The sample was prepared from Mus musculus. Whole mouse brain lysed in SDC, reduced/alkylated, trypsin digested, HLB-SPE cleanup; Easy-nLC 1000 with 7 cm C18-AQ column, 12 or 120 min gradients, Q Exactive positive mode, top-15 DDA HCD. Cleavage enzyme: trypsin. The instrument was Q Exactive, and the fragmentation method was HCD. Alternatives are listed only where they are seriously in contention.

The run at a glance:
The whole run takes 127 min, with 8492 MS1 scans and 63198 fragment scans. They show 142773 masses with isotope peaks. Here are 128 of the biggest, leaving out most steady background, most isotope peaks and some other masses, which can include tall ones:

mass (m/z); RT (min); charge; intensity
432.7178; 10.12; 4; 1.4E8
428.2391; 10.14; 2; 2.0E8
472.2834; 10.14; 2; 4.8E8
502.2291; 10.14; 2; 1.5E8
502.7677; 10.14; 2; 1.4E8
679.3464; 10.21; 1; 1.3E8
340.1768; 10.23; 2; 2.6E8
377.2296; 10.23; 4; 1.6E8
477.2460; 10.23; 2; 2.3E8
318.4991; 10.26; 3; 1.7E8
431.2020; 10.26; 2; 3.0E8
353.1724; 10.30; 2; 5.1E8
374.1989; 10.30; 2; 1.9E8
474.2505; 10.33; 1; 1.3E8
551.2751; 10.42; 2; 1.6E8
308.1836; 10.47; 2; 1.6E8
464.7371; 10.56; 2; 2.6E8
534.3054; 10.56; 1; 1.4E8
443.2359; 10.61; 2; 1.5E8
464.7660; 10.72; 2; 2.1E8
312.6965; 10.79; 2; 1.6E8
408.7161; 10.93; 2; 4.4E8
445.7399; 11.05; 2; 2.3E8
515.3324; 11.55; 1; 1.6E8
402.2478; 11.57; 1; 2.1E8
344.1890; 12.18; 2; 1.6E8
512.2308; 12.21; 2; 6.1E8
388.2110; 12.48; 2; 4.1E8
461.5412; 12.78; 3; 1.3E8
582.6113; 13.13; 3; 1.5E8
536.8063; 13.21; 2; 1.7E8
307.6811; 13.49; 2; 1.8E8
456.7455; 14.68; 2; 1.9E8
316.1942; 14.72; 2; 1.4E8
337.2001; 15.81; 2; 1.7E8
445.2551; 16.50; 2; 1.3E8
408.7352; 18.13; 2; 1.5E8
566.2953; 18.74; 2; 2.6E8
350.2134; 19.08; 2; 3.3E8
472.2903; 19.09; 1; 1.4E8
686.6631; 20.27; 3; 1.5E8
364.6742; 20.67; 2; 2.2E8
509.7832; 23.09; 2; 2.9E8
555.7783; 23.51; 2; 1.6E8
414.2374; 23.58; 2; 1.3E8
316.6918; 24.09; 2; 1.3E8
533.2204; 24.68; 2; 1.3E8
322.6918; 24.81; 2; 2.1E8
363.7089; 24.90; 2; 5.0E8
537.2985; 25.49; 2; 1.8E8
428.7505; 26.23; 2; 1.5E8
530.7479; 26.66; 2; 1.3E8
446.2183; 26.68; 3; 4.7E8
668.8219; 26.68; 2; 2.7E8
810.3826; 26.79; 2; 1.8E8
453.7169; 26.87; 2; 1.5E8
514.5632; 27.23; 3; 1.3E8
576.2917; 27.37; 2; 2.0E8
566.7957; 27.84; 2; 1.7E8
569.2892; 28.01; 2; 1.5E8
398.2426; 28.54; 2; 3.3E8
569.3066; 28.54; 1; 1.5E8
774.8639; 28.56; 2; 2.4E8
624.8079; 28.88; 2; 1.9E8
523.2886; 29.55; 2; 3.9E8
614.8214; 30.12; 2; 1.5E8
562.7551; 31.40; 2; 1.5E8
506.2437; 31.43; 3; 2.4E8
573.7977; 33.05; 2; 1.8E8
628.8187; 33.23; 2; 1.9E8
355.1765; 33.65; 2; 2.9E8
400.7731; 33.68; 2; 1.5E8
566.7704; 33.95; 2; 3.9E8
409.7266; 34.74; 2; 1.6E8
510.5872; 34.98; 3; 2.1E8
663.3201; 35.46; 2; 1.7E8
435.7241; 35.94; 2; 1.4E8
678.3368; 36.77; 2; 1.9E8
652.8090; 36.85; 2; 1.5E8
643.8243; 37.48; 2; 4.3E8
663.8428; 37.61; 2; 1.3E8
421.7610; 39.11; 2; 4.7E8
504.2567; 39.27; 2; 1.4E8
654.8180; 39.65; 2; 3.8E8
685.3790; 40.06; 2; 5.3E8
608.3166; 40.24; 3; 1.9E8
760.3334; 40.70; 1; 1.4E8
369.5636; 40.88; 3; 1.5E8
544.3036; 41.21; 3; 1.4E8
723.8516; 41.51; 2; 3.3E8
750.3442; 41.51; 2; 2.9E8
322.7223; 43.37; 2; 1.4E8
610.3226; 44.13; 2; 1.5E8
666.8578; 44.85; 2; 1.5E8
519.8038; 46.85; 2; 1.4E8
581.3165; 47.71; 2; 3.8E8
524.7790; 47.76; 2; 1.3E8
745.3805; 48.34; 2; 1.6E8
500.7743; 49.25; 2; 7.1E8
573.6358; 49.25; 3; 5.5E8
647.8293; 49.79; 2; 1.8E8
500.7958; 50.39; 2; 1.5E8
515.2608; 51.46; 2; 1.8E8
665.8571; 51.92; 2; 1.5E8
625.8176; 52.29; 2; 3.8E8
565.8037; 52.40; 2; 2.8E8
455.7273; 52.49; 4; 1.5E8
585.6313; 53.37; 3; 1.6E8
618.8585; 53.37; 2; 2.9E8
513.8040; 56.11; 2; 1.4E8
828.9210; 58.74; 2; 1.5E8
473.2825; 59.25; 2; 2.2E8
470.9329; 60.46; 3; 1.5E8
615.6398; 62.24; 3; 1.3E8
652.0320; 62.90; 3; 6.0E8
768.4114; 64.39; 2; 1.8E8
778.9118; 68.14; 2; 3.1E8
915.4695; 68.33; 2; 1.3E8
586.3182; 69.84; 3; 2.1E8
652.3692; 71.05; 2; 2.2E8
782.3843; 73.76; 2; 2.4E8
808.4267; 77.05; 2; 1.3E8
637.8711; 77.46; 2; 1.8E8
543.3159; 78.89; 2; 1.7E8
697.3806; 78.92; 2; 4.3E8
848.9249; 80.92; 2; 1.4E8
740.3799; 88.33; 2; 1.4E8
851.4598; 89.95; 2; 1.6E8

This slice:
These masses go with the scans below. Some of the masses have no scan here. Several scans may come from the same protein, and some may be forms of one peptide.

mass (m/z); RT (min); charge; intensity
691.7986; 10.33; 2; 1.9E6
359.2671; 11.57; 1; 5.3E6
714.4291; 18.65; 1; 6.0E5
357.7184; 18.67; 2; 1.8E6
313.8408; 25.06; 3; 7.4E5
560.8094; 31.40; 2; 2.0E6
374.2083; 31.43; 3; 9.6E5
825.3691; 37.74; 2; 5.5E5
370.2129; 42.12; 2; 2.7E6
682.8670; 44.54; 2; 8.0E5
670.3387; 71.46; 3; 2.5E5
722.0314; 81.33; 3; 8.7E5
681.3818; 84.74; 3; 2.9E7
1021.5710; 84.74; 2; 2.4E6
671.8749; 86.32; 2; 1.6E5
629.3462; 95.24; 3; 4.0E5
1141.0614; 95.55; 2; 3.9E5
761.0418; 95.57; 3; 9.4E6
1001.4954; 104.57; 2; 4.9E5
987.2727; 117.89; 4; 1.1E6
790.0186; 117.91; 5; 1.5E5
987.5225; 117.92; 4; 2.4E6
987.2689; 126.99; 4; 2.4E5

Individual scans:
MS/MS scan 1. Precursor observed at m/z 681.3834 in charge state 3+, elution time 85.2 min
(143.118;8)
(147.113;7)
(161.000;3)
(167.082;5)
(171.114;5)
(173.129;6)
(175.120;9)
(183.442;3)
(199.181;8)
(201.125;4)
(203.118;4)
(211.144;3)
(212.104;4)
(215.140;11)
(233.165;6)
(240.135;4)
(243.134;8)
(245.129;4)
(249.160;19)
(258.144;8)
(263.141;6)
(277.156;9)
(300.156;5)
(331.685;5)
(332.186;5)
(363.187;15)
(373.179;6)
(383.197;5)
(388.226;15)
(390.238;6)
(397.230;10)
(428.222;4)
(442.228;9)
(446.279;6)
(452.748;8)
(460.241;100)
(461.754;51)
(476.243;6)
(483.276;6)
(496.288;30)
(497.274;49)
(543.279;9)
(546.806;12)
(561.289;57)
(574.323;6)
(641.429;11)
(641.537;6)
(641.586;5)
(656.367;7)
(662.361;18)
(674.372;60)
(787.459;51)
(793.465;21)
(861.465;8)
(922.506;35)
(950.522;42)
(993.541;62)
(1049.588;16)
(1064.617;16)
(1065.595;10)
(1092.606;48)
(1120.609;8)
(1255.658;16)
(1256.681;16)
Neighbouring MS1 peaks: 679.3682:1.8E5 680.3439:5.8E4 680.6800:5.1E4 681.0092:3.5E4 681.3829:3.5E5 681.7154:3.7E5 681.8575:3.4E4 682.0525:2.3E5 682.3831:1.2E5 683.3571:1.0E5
Possible peptides:
1. REPLPSLEAVYLITPSEK, probability 99%
Annotated peaks:
ion	m/z
y1	147.113
y3	363.187
y4	460.241
y5	561.289
y6	674.372
y7	787.459
y8	950.522
y9	1049.588
b4	496.288
b7	793.465
b7^2+	397.230
b8	922.506
b8^2+	461.754
b9	993.541
b9^2+	497.274
b10	1092.606
b10^2+	546.806
b11	1255.658
y2-H2O	258.144
y4-H2O	442.228
y5-H2O	543.279
y6-H2O	656.367
b4-NH3^2+	240.135
b6-H2O	662.361
b6-H2O^2+	331.685
b7-H2O^2+	388.226
b8-H2O^2+	452.748
a10	1064.617
int. AV-CO	143.118
int. AV	171.114
int. SL-CO	173.129
int. SL	201.125
int. PL	211.144
int. IT	215.140
int. LE	243.134
int. YL-CO	249.160
int. VY	263.141
int. YL	277.156
int. EAV	300.156
int. YLI	390.238

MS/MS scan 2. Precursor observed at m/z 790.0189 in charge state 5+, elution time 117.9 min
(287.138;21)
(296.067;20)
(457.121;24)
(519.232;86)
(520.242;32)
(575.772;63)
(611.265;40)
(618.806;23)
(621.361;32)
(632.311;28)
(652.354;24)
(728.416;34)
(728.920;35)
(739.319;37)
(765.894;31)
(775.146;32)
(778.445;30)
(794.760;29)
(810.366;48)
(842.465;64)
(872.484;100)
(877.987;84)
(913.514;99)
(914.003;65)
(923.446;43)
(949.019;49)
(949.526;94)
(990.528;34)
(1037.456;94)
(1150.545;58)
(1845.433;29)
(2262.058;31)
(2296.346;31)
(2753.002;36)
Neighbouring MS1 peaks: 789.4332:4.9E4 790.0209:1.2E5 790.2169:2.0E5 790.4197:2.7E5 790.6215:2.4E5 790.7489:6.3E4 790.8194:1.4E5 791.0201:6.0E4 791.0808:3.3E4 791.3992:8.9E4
Possible peptides:
1. QVHDEEVAELLATLQASSQAAAEVDVAVAKPDLTSALR, probability 90%
Annotated peaks:
ion	m/z
y8	872.484
y12^2+	621.361
y14^2+	728.416
y16^2+	842.465
y17^2+	877.987
y18^2+	913.514
y19^2+	949.019
b9	1037.456
b9^2+	519.232
b10	1150.545
b10^2+	575.772
b11^2+	632.311
b14-H2O^2+	765.894
int. QAS	287.138
y14^2+ isotope	728.920
y19^2+ isotope	949.526

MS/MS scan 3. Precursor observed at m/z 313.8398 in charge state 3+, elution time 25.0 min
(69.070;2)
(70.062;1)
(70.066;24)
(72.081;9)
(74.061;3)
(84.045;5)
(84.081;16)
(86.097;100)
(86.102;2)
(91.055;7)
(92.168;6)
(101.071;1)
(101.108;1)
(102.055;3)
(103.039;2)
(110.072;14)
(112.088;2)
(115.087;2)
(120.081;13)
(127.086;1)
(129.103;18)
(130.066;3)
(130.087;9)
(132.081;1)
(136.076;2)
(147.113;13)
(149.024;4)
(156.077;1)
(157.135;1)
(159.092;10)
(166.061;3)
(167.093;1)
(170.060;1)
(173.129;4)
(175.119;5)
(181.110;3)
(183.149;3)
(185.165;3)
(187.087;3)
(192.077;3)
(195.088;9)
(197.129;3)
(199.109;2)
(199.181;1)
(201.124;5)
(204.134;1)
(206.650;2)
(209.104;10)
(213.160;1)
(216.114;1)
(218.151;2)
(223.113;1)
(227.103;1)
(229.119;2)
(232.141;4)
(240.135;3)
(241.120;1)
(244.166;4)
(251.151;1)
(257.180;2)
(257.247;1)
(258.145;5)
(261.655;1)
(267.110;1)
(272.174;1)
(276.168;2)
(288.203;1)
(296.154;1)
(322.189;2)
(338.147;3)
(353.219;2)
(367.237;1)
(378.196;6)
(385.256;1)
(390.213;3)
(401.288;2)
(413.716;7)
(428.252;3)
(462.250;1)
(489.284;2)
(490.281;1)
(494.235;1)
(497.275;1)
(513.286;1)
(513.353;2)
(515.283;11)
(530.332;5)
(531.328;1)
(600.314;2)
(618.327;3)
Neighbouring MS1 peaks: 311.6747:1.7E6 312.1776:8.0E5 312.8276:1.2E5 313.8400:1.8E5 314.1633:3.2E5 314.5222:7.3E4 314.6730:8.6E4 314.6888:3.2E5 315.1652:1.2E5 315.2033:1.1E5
Possible peptides:
1. LAHEVGWK, probability 99%
Annotated peaks:
ion	m/z
y1	147.113
y1^2+	74.061
y3	390.213
y4	489.284
y5	618.327
y6^2+	378.196
y7^2+	413.716
b3	322.189
y1-H2O	129.103
y1-NH3	130.087
y5-H2O	600.314
a2	157.135
int. AH-CO	181.110
int. EV-CO	201.124
int. AH	209.104
int. EV	229.119
int. HE	267.110
int. AHE	338.147
immonium V	72.081
immonium E-H2O	84.045
immonium K-NH3	84.081
immonium L/I	86.097
immonium K	101.108
immonium E	102.055
immonium H	110.072
immonium W	159.092

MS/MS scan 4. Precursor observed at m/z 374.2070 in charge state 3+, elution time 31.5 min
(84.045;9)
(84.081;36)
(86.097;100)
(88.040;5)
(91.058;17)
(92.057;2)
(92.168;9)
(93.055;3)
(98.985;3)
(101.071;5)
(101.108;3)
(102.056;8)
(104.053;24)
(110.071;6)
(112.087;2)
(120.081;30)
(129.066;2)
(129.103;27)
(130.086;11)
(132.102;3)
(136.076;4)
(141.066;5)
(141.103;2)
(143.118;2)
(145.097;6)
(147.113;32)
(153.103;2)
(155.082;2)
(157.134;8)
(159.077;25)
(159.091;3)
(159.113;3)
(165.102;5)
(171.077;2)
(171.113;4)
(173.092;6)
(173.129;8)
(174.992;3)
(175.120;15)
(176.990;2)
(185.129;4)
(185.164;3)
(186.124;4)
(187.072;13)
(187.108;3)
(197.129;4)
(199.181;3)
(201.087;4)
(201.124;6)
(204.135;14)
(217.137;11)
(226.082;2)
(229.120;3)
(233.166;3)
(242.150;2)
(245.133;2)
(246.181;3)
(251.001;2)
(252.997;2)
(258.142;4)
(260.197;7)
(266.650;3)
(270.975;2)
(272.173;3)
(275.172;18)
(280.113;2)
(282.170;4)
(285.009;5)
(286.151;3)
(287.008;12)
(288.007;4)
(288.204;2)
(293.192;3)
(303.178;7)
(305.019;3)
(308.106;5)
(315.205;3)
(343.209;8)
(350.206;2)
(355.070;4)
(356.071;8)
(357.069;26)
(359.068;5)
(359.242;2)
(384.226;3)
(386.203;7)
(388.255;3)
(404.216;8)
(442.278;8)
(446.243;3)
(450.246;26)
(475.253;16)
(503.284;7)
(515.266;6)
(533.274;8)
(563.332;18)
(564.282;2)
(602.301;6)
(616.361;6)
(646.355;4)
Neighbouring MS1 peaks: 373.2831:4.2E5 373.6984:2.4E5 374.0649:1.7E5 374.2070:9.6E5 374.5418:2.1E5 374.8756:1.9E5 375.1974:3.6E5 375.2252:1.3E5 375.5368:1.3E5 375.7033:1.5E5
Possible peptides:
1. KSVMSLAEAGK, probability 99%
Annotated peaks:
ion	m/z
y1	147.113
y2	204.135
y3	275.172
y4	404.216
y5	475.253
b3	315.205
b4	446.243
b5	533.274
b6	646.355
y1-H2O	129.103
y1-NH3	130.086
y2-H2O	186.124
y2-NH3	187.108
y3-NH3	258.142
y4-H2O	386.203
b5-H2O	515.266
a1	101.108
immonium E-H2O	84.045
immonium K-NH3	84.081
immonium L/I	86.097
immonium E	102.056
immonium M	104.053

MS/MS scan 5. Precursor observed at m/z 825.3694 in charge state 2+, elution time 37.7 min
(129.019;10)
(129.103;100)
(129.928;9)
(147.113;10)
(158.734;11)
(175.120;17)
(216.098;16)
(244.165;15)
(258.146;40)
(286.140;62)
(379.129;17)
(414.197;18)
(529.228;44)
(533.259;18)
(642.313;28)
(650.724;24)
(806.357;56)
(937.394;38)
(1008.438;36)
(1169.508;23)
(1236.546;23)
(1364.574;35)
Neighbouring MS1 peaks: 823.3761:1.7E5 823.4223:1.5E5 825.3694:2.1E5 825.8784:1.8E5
Possible peptides:
1. (cam)-VEQDLAMGTDAEGEK, probability 75%
Annotated peaks:
ion	m/z
y1	147.113
y5	533.259
y8	806.357
y9	937.394
y10	1008.438
y12	1236.546
b2	286.140
b3	414.197
b4	529.228
b5	642.313
a1	129.103
a2	258.146

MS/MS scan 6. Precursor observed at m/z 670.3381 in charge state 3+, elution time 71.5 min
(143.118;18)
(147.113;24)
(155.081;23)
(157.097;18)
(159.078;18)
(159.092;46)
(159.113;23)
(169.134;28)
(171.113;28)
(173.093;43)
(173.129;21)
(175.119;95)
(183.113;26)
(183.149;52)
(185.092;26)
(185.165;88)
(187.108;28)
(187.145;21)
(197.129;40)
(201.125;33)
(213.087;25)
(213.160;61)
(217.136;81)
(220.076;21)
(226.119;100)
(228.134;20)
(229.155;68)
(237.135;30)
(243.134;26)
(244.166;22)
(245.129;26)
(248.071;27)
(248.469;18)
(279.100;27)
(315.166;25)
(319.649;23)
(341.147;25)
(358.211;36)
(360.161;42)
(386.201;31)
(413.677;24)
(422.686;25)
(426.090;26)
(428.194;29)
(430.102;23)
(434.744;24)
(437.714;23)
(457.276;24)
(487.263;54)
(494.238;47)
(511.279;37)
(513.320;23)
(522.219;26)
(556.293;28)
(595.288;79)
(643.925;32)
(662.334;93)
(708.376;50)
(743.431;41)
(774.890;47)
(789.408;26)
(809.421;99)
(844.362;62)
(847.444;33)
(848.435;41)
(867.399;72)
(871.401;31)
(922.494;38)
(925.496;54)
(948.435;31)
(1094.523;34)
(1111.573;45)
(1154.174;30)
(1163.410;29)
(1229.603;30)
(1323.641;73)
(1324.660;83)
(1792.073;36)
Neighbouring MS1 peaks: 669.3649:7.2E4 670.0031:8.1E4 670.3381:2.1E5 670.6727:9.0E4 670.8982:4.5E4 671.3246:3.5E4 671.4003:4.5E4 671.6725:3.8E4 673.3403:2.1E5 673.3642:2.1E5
Possible peptides:
1. LVC(cam)SPQPDWGPFLAQHR selected as M+1, probability 99%
Annotated peaks:
ion	m/z
y1	175.119
y4	511.279
y7^2+	434.744
y8	925.496
y9	1111.573
y9^2+	556.293
y11^2+	662.334
y13^2+	774.890
b2	213.160
a2	185.165
int. QPD	341.147
int. PFL	358.211
immonium W	159.092

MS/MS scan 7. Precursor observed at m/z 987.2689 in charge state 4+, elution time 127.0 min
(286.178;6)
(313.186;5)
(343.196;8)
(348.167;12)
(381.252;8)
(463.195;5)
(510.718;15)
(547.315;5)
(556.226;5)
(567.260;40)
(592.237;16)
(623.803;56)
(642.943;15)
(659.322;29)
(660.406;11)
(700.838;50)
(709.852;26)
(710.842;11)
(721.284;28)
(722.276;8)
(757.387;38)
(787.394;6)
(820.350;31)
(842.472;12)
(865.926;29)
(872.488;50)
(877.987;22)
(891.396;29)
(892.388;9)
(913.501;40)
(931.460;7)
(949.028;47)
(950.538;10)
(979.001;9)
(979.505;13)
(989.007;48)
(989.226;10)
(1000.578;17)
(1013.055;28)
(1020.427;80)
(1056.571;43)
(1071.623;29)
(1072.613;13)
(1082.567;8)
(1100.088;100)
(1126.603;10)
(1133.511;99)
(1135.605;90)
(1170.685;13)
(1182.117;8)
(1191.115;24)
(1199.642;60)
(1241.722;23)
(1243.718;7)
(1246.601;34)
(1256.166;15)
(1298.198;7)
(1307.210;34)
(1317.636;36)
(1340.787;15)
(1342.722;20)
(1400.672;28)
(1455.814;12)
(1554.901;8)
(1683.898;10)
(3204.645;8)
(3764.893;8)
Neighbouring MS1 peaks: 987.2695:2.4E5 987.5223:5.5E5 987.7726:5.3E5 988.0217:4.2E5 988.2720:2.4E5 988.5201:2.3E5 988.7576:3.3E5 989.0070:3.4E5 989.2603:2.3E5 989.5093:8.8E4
Same neutral mass as scan 2, at another charge, but 9 min later. The peaks in common include that scan's y8, y16^2+, y17^2+, y18^2+ and y19^2+.
Possible peptides:
1. QVHDEEVAELLATLQASSQAAAEVDVAVAKPDLTSALR, probability 99%
Annotated peaks:
ion	m/z
y5	547.315
y6	660.406
y8	872.488
y9	1000.578
y10	1071.623
y11	1170.685
y12	1241.722
y13	1340.787
y14	1455.814
y15	1554.901
y16	1683.898
y16^2+	842.472
y17^2+	877.987
y18^2+	913.501
y19^2+	949.028
y20^2+	1013.055
y21^2+	1056.571
y22^2+	1100.088
y23^2+	1135.605
y24^2+	1199.642
y25^2+	1256.166
y23-H2O^2+	1126.603
y24-NH3^2+	1191.115
y26-NH3^2+	1298.198
b3-NH3	348.167
b4-NH3	463.195
b5-NH3	592.237
b6-NH3	721.284
b7-NH3	820.350
b8-NH3	891.396
b9-NH3	1020.427
b9-NH3^2+	510.718
b10-NH3	1133.511
b10-NH3^2+	567.260
b11-NH3	1246.601
b11-NH3^2+	623.803
b12-NH3	1317.636
b12-NH3^2+	659.322
b13-NH3^2+	709.852
b16-NH3^2+	865.926
int. LAT	286.178
int. LQA	313.186
int. TLQ	343.196

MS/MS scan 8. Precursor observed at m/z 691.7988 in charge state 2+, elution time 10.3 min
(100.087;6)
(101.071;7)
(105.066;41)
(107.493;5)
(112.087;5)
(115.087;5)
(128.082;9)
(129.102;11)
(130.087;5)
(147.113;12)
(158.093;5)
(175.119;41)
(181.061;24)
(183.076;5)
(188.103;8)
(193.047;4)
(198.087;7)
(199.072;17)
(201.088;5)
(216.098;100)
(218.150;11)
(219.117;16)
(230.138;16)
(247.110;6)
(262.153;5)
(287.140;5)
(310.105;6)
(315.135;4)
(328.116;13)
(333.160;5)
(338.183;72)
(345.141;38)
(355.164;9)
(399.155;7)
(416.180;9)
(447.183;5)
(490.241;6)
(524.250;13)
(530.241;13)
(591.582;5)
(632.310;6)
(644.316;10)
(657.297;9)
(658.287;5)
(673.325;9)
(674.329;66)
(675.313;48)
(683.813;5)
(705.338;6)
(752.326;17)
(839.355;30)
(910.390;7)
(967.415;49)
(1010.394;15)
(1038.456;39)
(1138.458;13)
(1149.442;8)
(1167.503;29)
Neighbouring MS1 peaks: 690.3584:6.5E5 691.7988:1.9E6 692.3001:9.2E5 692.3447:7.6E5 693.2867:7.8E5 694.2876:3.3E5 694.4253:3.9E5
Possible peptides:
1. SQEAGASGC(cam)STEAK, probability 99%
Annotated peaks:
ion	m/z
y1	147.113
y2	218.150
y7	752.326
y8	839.355
y9	910.390
y10	967.415
y11	1038.456
y12	1167.503
b2	216.098
b3	345.141
b4	416.180
y1-H2O	129.102
y1-NH3	130.087
y9-NH3^2+	447.183
b2-H2O	198.087
b2-NH3	199.072
b3-NH3	328.116
b4-NH3	399.155
a2	188.103
int. EA-H2O	183.076
int. EA	201.088
immonium Q	101.071

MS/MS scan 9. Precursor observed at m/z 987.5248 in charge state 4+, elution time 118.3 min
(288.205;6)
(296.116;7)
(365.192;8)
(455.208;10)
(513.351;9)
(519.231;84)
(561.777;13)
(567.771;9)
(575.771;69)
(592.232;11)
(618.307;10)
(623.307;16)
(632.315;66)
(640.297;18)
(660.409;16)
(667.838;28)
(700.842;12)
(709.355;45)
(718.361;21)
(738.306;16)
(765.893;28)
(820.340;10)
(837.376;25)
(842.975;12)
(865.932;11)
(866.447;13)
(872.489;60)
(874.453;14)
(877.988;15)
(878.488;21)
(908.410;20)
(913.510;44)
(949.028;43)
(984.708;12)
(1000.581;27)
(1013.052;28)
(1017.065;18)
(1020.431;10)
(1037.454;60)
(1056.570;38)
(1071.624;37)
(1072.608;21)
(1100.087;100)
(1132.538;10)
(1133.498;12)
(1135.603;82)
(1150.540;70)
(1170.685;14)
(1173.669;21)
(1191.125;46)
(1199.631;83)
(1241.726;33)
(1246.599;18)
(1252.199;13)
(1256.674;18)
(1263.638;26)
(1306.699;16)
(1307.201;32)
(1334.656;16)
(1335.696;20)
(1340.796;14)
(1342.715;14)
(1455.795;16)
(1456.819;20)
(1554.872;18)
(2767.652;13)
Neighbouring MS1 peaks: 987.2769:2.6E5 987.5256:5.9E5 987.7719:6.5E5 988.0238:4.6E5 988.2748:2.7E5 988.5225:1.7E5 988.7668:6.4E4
Possible peptides:
1. QVHDEEVAELLATLQASSQAAAEVDVAVAKPDLTSALR selected as M+1, probability 90%
Annotated peaks:
ion	m/z
y2	288.205
y6	660.409
y8	872.489
y9	1000.581
y10	1071.624
y11	1170.685
y12	1241.726
y13	1340.796
y14	1455.795
y15	1554.872
y17^2+	877.988
y18^2+	913.510
y19^2+	949.028
y20^2+	1013.052
y21^2+	1056.570
y22^2+	1100.087
y23^2+	1135.603
y24^2+	1199.631
y26^2+	1306.699
b3	365.192
b6	738.306
b7	837.376
b8	908.410
b9	1037.454
b9^2+	519.231
b10	1150.540
b10^2+	575.771
b11	1263.638
b11^2+	632.315
b12	1334.656
b12^2+	667.838
b13^2+	718.361
b16^2+	874.453
y24-NH3^2+	1191.125
b5-NH3	592.232
b7-NH3	820.340
b9-NH3	1020.431
b10-H2O	1132.538
b10-NH3	1133.498
b11-NH3	1246.599
b11-H2O^2+	623.307
b13-H2O^2+	709.355
b14-H2O^2+	765.893
b16-NH3^2+	865.932
y17^2+ isotope	878.488
y26^2+ isotope	1307.201

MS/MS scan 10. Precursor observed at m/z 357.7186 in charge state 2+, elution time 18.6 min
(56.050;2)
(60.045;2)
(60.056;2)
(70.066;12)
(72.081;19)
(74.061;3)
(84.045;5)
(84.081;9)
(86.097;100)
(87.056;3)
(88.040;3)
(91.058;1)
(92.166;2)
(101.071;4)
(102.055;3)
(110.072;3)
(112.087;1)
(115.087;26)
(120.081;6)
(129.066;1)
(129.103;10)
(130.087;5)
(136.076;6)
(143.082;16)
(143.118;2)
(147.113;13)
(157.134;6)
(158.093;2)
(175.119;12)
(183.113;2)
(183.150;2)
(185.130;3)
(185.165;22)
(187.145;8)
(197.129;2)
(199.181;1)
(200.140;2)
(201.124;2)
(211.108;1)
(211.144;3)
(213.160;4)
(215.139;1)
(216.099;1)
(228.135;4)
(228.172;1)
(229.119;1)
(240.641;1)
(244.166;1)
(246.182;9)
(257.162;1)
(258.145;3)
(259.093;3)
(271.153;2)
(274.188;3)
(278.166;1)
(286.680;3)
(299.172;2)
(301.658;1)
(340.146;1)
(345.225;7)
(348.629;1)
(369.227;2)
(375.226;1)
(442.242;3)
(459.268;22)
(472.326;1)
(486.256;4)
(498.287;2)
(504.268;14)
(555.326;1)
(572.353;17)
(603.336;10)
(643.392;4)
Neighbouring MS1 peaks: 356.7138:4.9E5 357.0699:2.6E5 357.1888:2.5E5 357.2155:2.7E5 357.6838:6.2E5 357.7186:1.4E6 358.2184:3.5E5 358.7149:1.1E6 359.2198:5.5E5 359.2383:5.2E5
Possible peptides:
1. AALNAVR, probability 99%
Annotated peaks:
ion	m/z
y1	175.119
y2	274.188
y3	345.225
y4	459.268
y5	572.353
y5^2+	286.680
y6	643.392
b2	143.082
y1-NH3	158.093
y2-NH3	257.162
y4-NH3	442.242
y5-NH3	555.326
y5-NH3^2+	278.166
a2	115.087
a3	228.172
int. AL-CO	157.134
int. AL	185.130
int. LN-CO	200.140
int. LN	228.135
int. ALN	299.172
immonium V	72.081
immonium L/I	86.097
immonium N	87.056
immonium R-NH3	112.087

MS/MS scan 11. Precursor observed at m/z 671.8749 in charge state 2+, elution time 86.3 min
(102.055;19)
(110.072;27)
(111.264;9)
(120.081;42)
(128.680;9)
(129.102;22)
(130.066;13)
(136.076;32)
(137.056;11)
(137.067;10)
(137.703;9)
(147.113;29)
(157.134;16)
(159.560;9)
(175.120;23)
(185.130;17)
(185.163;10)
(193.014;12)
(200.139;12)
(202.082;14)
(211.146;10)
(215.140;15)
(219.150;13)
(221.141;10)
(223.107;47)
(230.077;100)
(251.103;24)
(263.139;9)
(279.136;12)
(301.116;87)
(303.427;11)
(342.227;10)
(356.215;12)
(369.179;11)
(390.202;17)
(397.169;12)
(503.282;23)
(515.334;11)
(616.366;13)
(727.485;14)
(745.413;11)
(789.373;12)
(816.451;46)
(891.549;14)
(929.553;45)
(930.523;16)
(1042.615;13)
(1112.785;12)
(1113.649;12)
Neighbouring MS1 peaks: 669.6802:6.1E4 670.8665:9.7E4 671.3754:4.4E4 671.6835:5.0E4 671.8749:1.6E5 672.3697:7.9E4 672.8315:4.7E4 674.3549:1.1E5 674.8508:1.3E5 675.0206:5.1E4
Possible peptides:
1. DNALLAQ(deam)LIQDK, probability 99%
Annotated peaks:
ion	m/z
y1	147.113
y3	390.202
y4	503.282
y5	616.366
y6	745.413
y7	816.451
y9	1042.615
y10	1113.649
b2	230.077
b3	301.116
y1-H2O	129.102
b4-NH3	397.169
a2	202.082

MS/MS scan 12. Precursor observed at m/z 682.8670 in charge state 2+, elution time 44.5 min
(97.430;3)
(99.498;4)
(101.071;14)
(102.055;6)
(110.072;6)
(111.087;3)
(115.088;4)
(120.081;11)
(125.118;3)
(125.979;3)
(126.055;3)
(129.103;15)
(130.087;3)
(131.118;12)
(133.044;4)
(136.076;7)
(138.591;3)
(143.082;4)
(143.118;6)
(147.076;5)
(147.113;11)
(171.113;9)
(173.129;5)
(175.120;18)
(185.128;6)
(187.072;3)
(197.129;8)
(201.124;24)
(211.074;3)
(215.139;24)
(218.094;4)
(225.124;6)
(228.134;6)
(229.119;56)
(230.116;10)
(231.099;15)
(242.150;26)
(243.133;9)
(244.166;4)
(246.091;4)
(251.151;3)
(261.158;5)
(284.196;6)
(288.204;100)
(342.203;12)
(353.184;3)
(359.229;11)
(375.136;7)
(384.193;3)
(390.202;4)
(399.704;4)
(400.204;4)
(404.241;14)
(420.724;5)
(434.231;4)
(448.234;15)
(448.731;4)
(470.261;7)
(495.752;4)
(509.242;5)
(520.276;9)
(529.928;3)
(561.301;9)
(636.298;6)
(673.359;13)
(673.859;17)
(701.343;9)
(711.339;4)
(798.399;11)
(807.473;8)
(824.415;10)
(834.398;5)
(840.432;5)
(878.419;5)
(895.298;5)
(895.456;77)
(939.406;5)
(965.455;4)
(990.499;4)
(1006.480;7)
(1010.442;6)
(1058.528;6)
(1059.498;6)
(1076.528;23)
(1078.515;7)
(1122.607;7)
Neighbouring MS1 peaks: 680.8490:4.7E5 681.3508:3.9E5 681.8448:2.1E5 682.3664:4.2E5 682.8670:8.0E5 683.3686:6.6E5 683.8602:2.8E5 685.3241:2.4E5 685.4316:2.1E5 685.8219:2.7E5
Possible peptides:
1. VELQPPPDVENK, probability 90%
Annotated peaks:
ion	m/z
y1	147.113
y2	261.158
y3	390.202
y6	701.343
y7	798.399
y7^2+	399.704
y8	895.456
y8^2+	448.234
b2	229.119
b3	342.203
b4	470.261
y1-H2O	129.103
y1-NH3	130.087
y8-NH3	878.419
y9-NH3	1006.480
a2	201.124
p-H2O^2+	673.859
immonium Q	101.071
immonium E	102.055

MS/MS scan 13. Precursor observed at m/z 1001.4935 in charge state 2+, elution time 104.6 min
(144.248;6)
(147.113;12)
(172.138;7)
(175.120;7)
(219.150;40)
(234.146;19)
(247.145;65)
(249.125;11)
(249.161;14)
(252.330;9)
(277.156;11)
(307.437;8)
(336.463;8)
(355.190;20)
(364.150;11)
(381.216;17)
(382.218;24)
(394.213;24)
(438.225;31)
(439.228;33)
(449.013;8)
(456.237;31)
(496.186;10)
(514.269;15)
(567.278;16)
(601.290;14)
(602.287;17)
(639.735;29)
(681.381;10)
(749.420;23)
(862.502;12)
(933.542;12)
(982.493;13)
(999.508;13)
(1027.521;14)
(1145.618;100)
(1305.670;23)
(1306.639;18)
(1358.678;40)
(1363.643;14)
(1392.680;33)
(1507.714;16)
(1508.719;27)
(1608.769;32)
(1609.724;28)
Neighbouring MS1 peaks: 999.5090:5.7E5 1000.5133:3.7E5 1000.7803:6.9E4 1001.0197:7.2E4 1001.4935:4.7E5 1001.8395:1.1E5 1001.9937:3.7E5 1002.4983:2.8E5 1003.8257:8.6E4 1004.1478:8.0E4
Possible peptides:
1. VFFTDSC(cam)PDALFNELVK, probability 99%
Annotated peaks:
ion	m/z
y1	147.113
y6	749.420
y7	862.502
y8	933.542
y10	1145.618
y11	1305.670
y12	1392.680
y13	1507.714
y14	1608.769
b2	247.145
b3	394.213
a2	219.150
int. FT	249.125
int. FTD	364.150
y13 isotope	1508.719

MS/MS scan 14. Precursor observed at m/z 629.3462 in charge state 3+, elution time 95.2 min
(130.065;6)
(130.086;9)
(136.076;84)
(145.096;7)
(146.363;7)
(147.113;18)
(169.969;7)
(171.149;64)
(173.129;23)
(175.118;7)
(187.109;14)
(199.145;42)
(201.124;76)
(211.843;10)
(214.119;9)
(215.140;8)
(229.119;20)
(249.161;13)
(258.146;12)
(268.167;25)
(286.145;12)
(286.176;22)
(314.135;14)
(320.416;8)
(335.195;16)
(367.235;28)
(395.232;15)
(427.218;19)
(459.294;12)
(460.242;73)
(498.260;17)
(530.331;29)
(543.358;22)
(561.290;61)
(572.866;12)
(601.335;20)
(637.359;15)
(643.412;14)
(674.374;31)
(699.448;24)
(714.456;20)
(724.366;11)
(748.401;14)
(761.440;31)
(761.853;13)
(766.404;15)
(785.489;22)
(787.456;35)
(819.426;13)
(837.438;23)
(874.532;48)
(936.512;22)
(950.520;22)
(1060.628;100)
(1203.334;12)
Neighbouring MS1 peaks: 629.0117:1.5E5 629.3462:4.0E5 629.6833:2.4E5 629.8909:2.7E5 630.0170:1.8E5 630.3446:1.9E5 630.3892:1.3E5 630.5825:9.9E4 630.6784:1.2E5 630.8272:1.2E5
Against scan 1, the neutral mass is about 156.11 Da lighter. Recurring here: scan 1's y1, y4, y5, y6, y7 and y8. Shifted by that mass: scan 1's b7 to 637.359 (b6 here), b8 to 766.404 (b7 here), b9 to 837.438 (b8 here), b10 to 936.512 (b9 here).
Possible peptides:
1. EPLPSLEAVYLITPSEK, probability 99%
Annotated peaks:
ion	m/z
y1	147.113
y4	460.242
y5	561.290
y6	674.374
y7	787.456
y8	950.520
b6	637.359
b7	766.404
b8	837.438
b9	936.512
y1-NH3	130.086
y2-H2O	258.146
b8-H2O	819.426
int. PSE	314.135
int. PLPS	395.232
int. PSLE	427.218
int. PSLEA	498.260
immonium Y	136.076

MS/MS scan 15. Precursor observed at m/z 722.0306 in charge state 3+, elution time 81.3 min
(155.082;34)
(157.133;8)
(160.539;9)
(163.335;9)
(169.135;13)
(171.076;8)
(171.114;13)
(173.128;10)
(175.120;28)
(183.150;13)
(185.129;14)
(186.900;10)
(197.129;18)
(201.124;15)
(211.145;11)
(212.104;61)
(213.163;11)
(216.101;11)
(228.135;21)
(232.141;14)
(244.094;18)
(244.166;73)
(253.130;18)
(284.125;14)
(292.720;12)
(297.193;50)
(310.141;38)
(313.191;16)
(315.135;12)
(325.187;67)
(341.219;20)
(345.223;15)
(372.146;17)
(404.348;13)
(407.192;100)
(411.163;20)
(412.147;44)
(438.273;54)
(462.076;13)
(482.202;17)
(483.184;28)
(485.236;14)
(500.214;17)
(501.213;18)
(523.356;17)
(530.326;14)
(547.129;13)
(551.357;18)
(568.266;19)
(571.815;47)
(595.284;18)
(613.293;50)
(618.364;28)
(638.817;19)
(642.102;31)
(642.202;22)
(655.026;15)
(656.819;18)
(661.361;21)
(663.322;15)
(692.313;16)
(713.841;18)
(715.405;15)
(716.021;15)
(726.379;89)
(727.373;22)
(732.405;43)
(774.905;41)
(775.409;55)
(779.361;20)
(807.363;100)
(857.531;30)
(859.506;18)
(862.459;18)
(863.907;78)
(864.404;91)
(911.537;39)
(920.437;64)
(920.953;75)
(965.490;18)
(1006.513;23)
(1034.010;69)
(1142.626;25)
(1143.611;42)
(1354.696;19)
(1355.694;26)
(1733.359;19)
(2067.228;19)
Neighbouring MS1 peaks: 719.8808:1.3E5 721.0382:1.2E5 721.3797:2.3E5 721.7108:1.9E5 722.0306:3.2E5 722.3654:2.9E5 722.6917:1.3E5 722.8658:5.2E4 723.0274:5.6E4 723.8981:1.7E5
Possible peptides:
1. PGGLLLGDEAPNFEANTTIGR + a sodium ion in place of a proton (+21.982 Da) (site open), probability 90%
Annotated peaks:
ion	m/z
y1	175.120
y2	232.141
y3	345.223
y6	661.361
y7	732.405
y12^2+	656.819
y15^2+	807.363
y16^2+	863.907
y17^2+	920.437
y20^2+	1034.010
b2	155.082
b3	212.104
b4	325.187
b5	438.273
b6	551.357
a4	297.193
p-H2O^3+	716.021
int. GGL	228.135
int. GGLL	341.219
y16^2+ isotope	864.404

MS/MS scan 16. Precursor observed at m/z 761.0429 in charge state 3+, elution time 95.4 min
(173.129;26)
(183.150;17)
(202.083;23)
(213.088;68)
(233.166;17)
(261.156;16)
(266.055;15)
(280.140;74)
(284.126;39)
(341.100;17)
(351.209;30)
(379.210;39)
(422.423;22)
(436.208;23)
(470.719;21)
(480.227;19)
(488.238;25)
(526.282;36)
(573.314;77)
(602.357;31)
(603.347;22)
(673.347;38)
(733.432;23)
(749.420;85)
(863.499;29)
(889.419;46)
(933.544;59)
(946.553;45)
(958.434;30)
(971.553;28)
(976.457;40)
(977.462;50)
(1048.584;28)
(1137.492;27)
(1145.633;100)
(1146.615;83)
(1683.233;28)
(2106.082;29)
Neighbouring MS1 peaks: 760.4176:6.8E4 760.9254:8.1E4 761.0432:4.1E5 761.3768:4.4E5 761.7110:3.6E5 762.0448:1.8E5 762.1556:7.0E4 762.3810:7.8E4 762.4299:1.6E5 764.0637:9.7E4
Against scan 13, this peptide measures about 279.13 Da heavier. Shared peaks include that scan's y6, y8 and y10. Shifted by that mass: that scan's b2 to 526.282 (b5 here), b3 to 673.347 (b6 here).
Possible peptides:
1. AAHVFFTDSC(cam)PDALFNELVK, probability 99%
Annotated peaks:
ion	m/z
y5	602.357
y6	749.420
y8	933.544
y9	1048.584
y10	1145.633
y10^2+	573.314
b3	280.140
b4	379.210
b5	526.282
b6	673.347
b8	889.419
b9	976.457
b8-H2O^2+	436.208
b9-H2O	958.434
int. PD	213.088
int. PDA	284.126

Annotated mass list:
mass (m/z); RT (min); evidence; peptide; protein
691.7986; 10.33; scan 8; SQEAGASGC(cam)STEAK; Cep170
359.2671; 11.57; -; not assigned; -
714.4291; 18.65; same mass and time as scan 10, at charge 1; AALNAVR; Nherf1
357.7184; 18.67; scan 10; AALNAVR; Nherf1
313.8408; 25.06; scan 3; LAHEVGWK; Rpl13a
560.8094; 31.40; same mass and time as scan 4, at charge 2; KSVMSLAEAGK; Calb2
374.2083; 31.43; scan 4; KSVMSLAEAGK; Calb2
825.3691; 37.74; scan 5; (cam)-VEQDLAMGTDAEGEK (uncertain); Stxbp1, if the peptide is right
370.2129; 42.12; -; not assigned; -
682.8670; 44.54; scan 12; VELQPPPDVENK; Map7d2
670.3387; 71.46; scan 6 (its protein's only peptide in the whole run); LVC(cam)SPQPDWGPFLAQHR selected as M+1; Slc6a5 (rests on one peptide)
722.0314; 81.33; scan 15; PGGLLLGDEAPNFEANTTIGR, carrying a sodium ion in place of a proton (+21.982 Da) at an undetermined site; Prdx6
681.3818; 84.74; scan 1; REPLPSLEAVYLITPSEK; Stxbp1
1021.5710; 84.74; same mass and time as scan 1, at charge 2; REPLPSLEAVYLITPSEK; Stxbp1
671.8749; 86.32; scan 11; DNALLAQ(deam)LIQDK; Stxbp1
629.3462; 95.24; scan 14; EPLPSLEAVYLITPSEK; Stxbp1
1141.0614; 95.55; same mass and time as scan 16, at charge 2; AAHVFFTDSC(cam)PDALFNELVK; Stxbp1
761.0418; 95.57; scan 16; AAHVFFTDSC(cam)PDALFNELVK; Stxbp1
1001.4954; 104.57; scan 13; VFFTDSC(cam)PDALFNELVK; Stxbp1
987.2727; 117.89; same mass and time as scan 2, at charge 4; QVHDEEVAELLATLQASSQAAAEVDVAVAKPDLTSALR; Ina
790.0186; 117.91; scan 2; QVHDEEVAELLATLQASSQAAAEVDVAVAKPDLTSALR; Ina
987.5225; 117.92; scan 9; QVHDEEVAELLATLQASSQAAAEVDVAVAKPDLTSALR selected as M+1; Ina
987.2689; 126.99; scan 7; QVHDEEVAELLATLQASSQAAAEVDVAVAKPDLTSALR; Ina

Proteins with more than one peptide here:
- Scans 1, 11, 13, 14 and 16: 5 peptides of Syntaxin-binding protein 1 (Stxbp1, O08599). These scans cover residues 65-82, 101-120 and 197-208 of its 594 residues. Scan 5 may belong here too.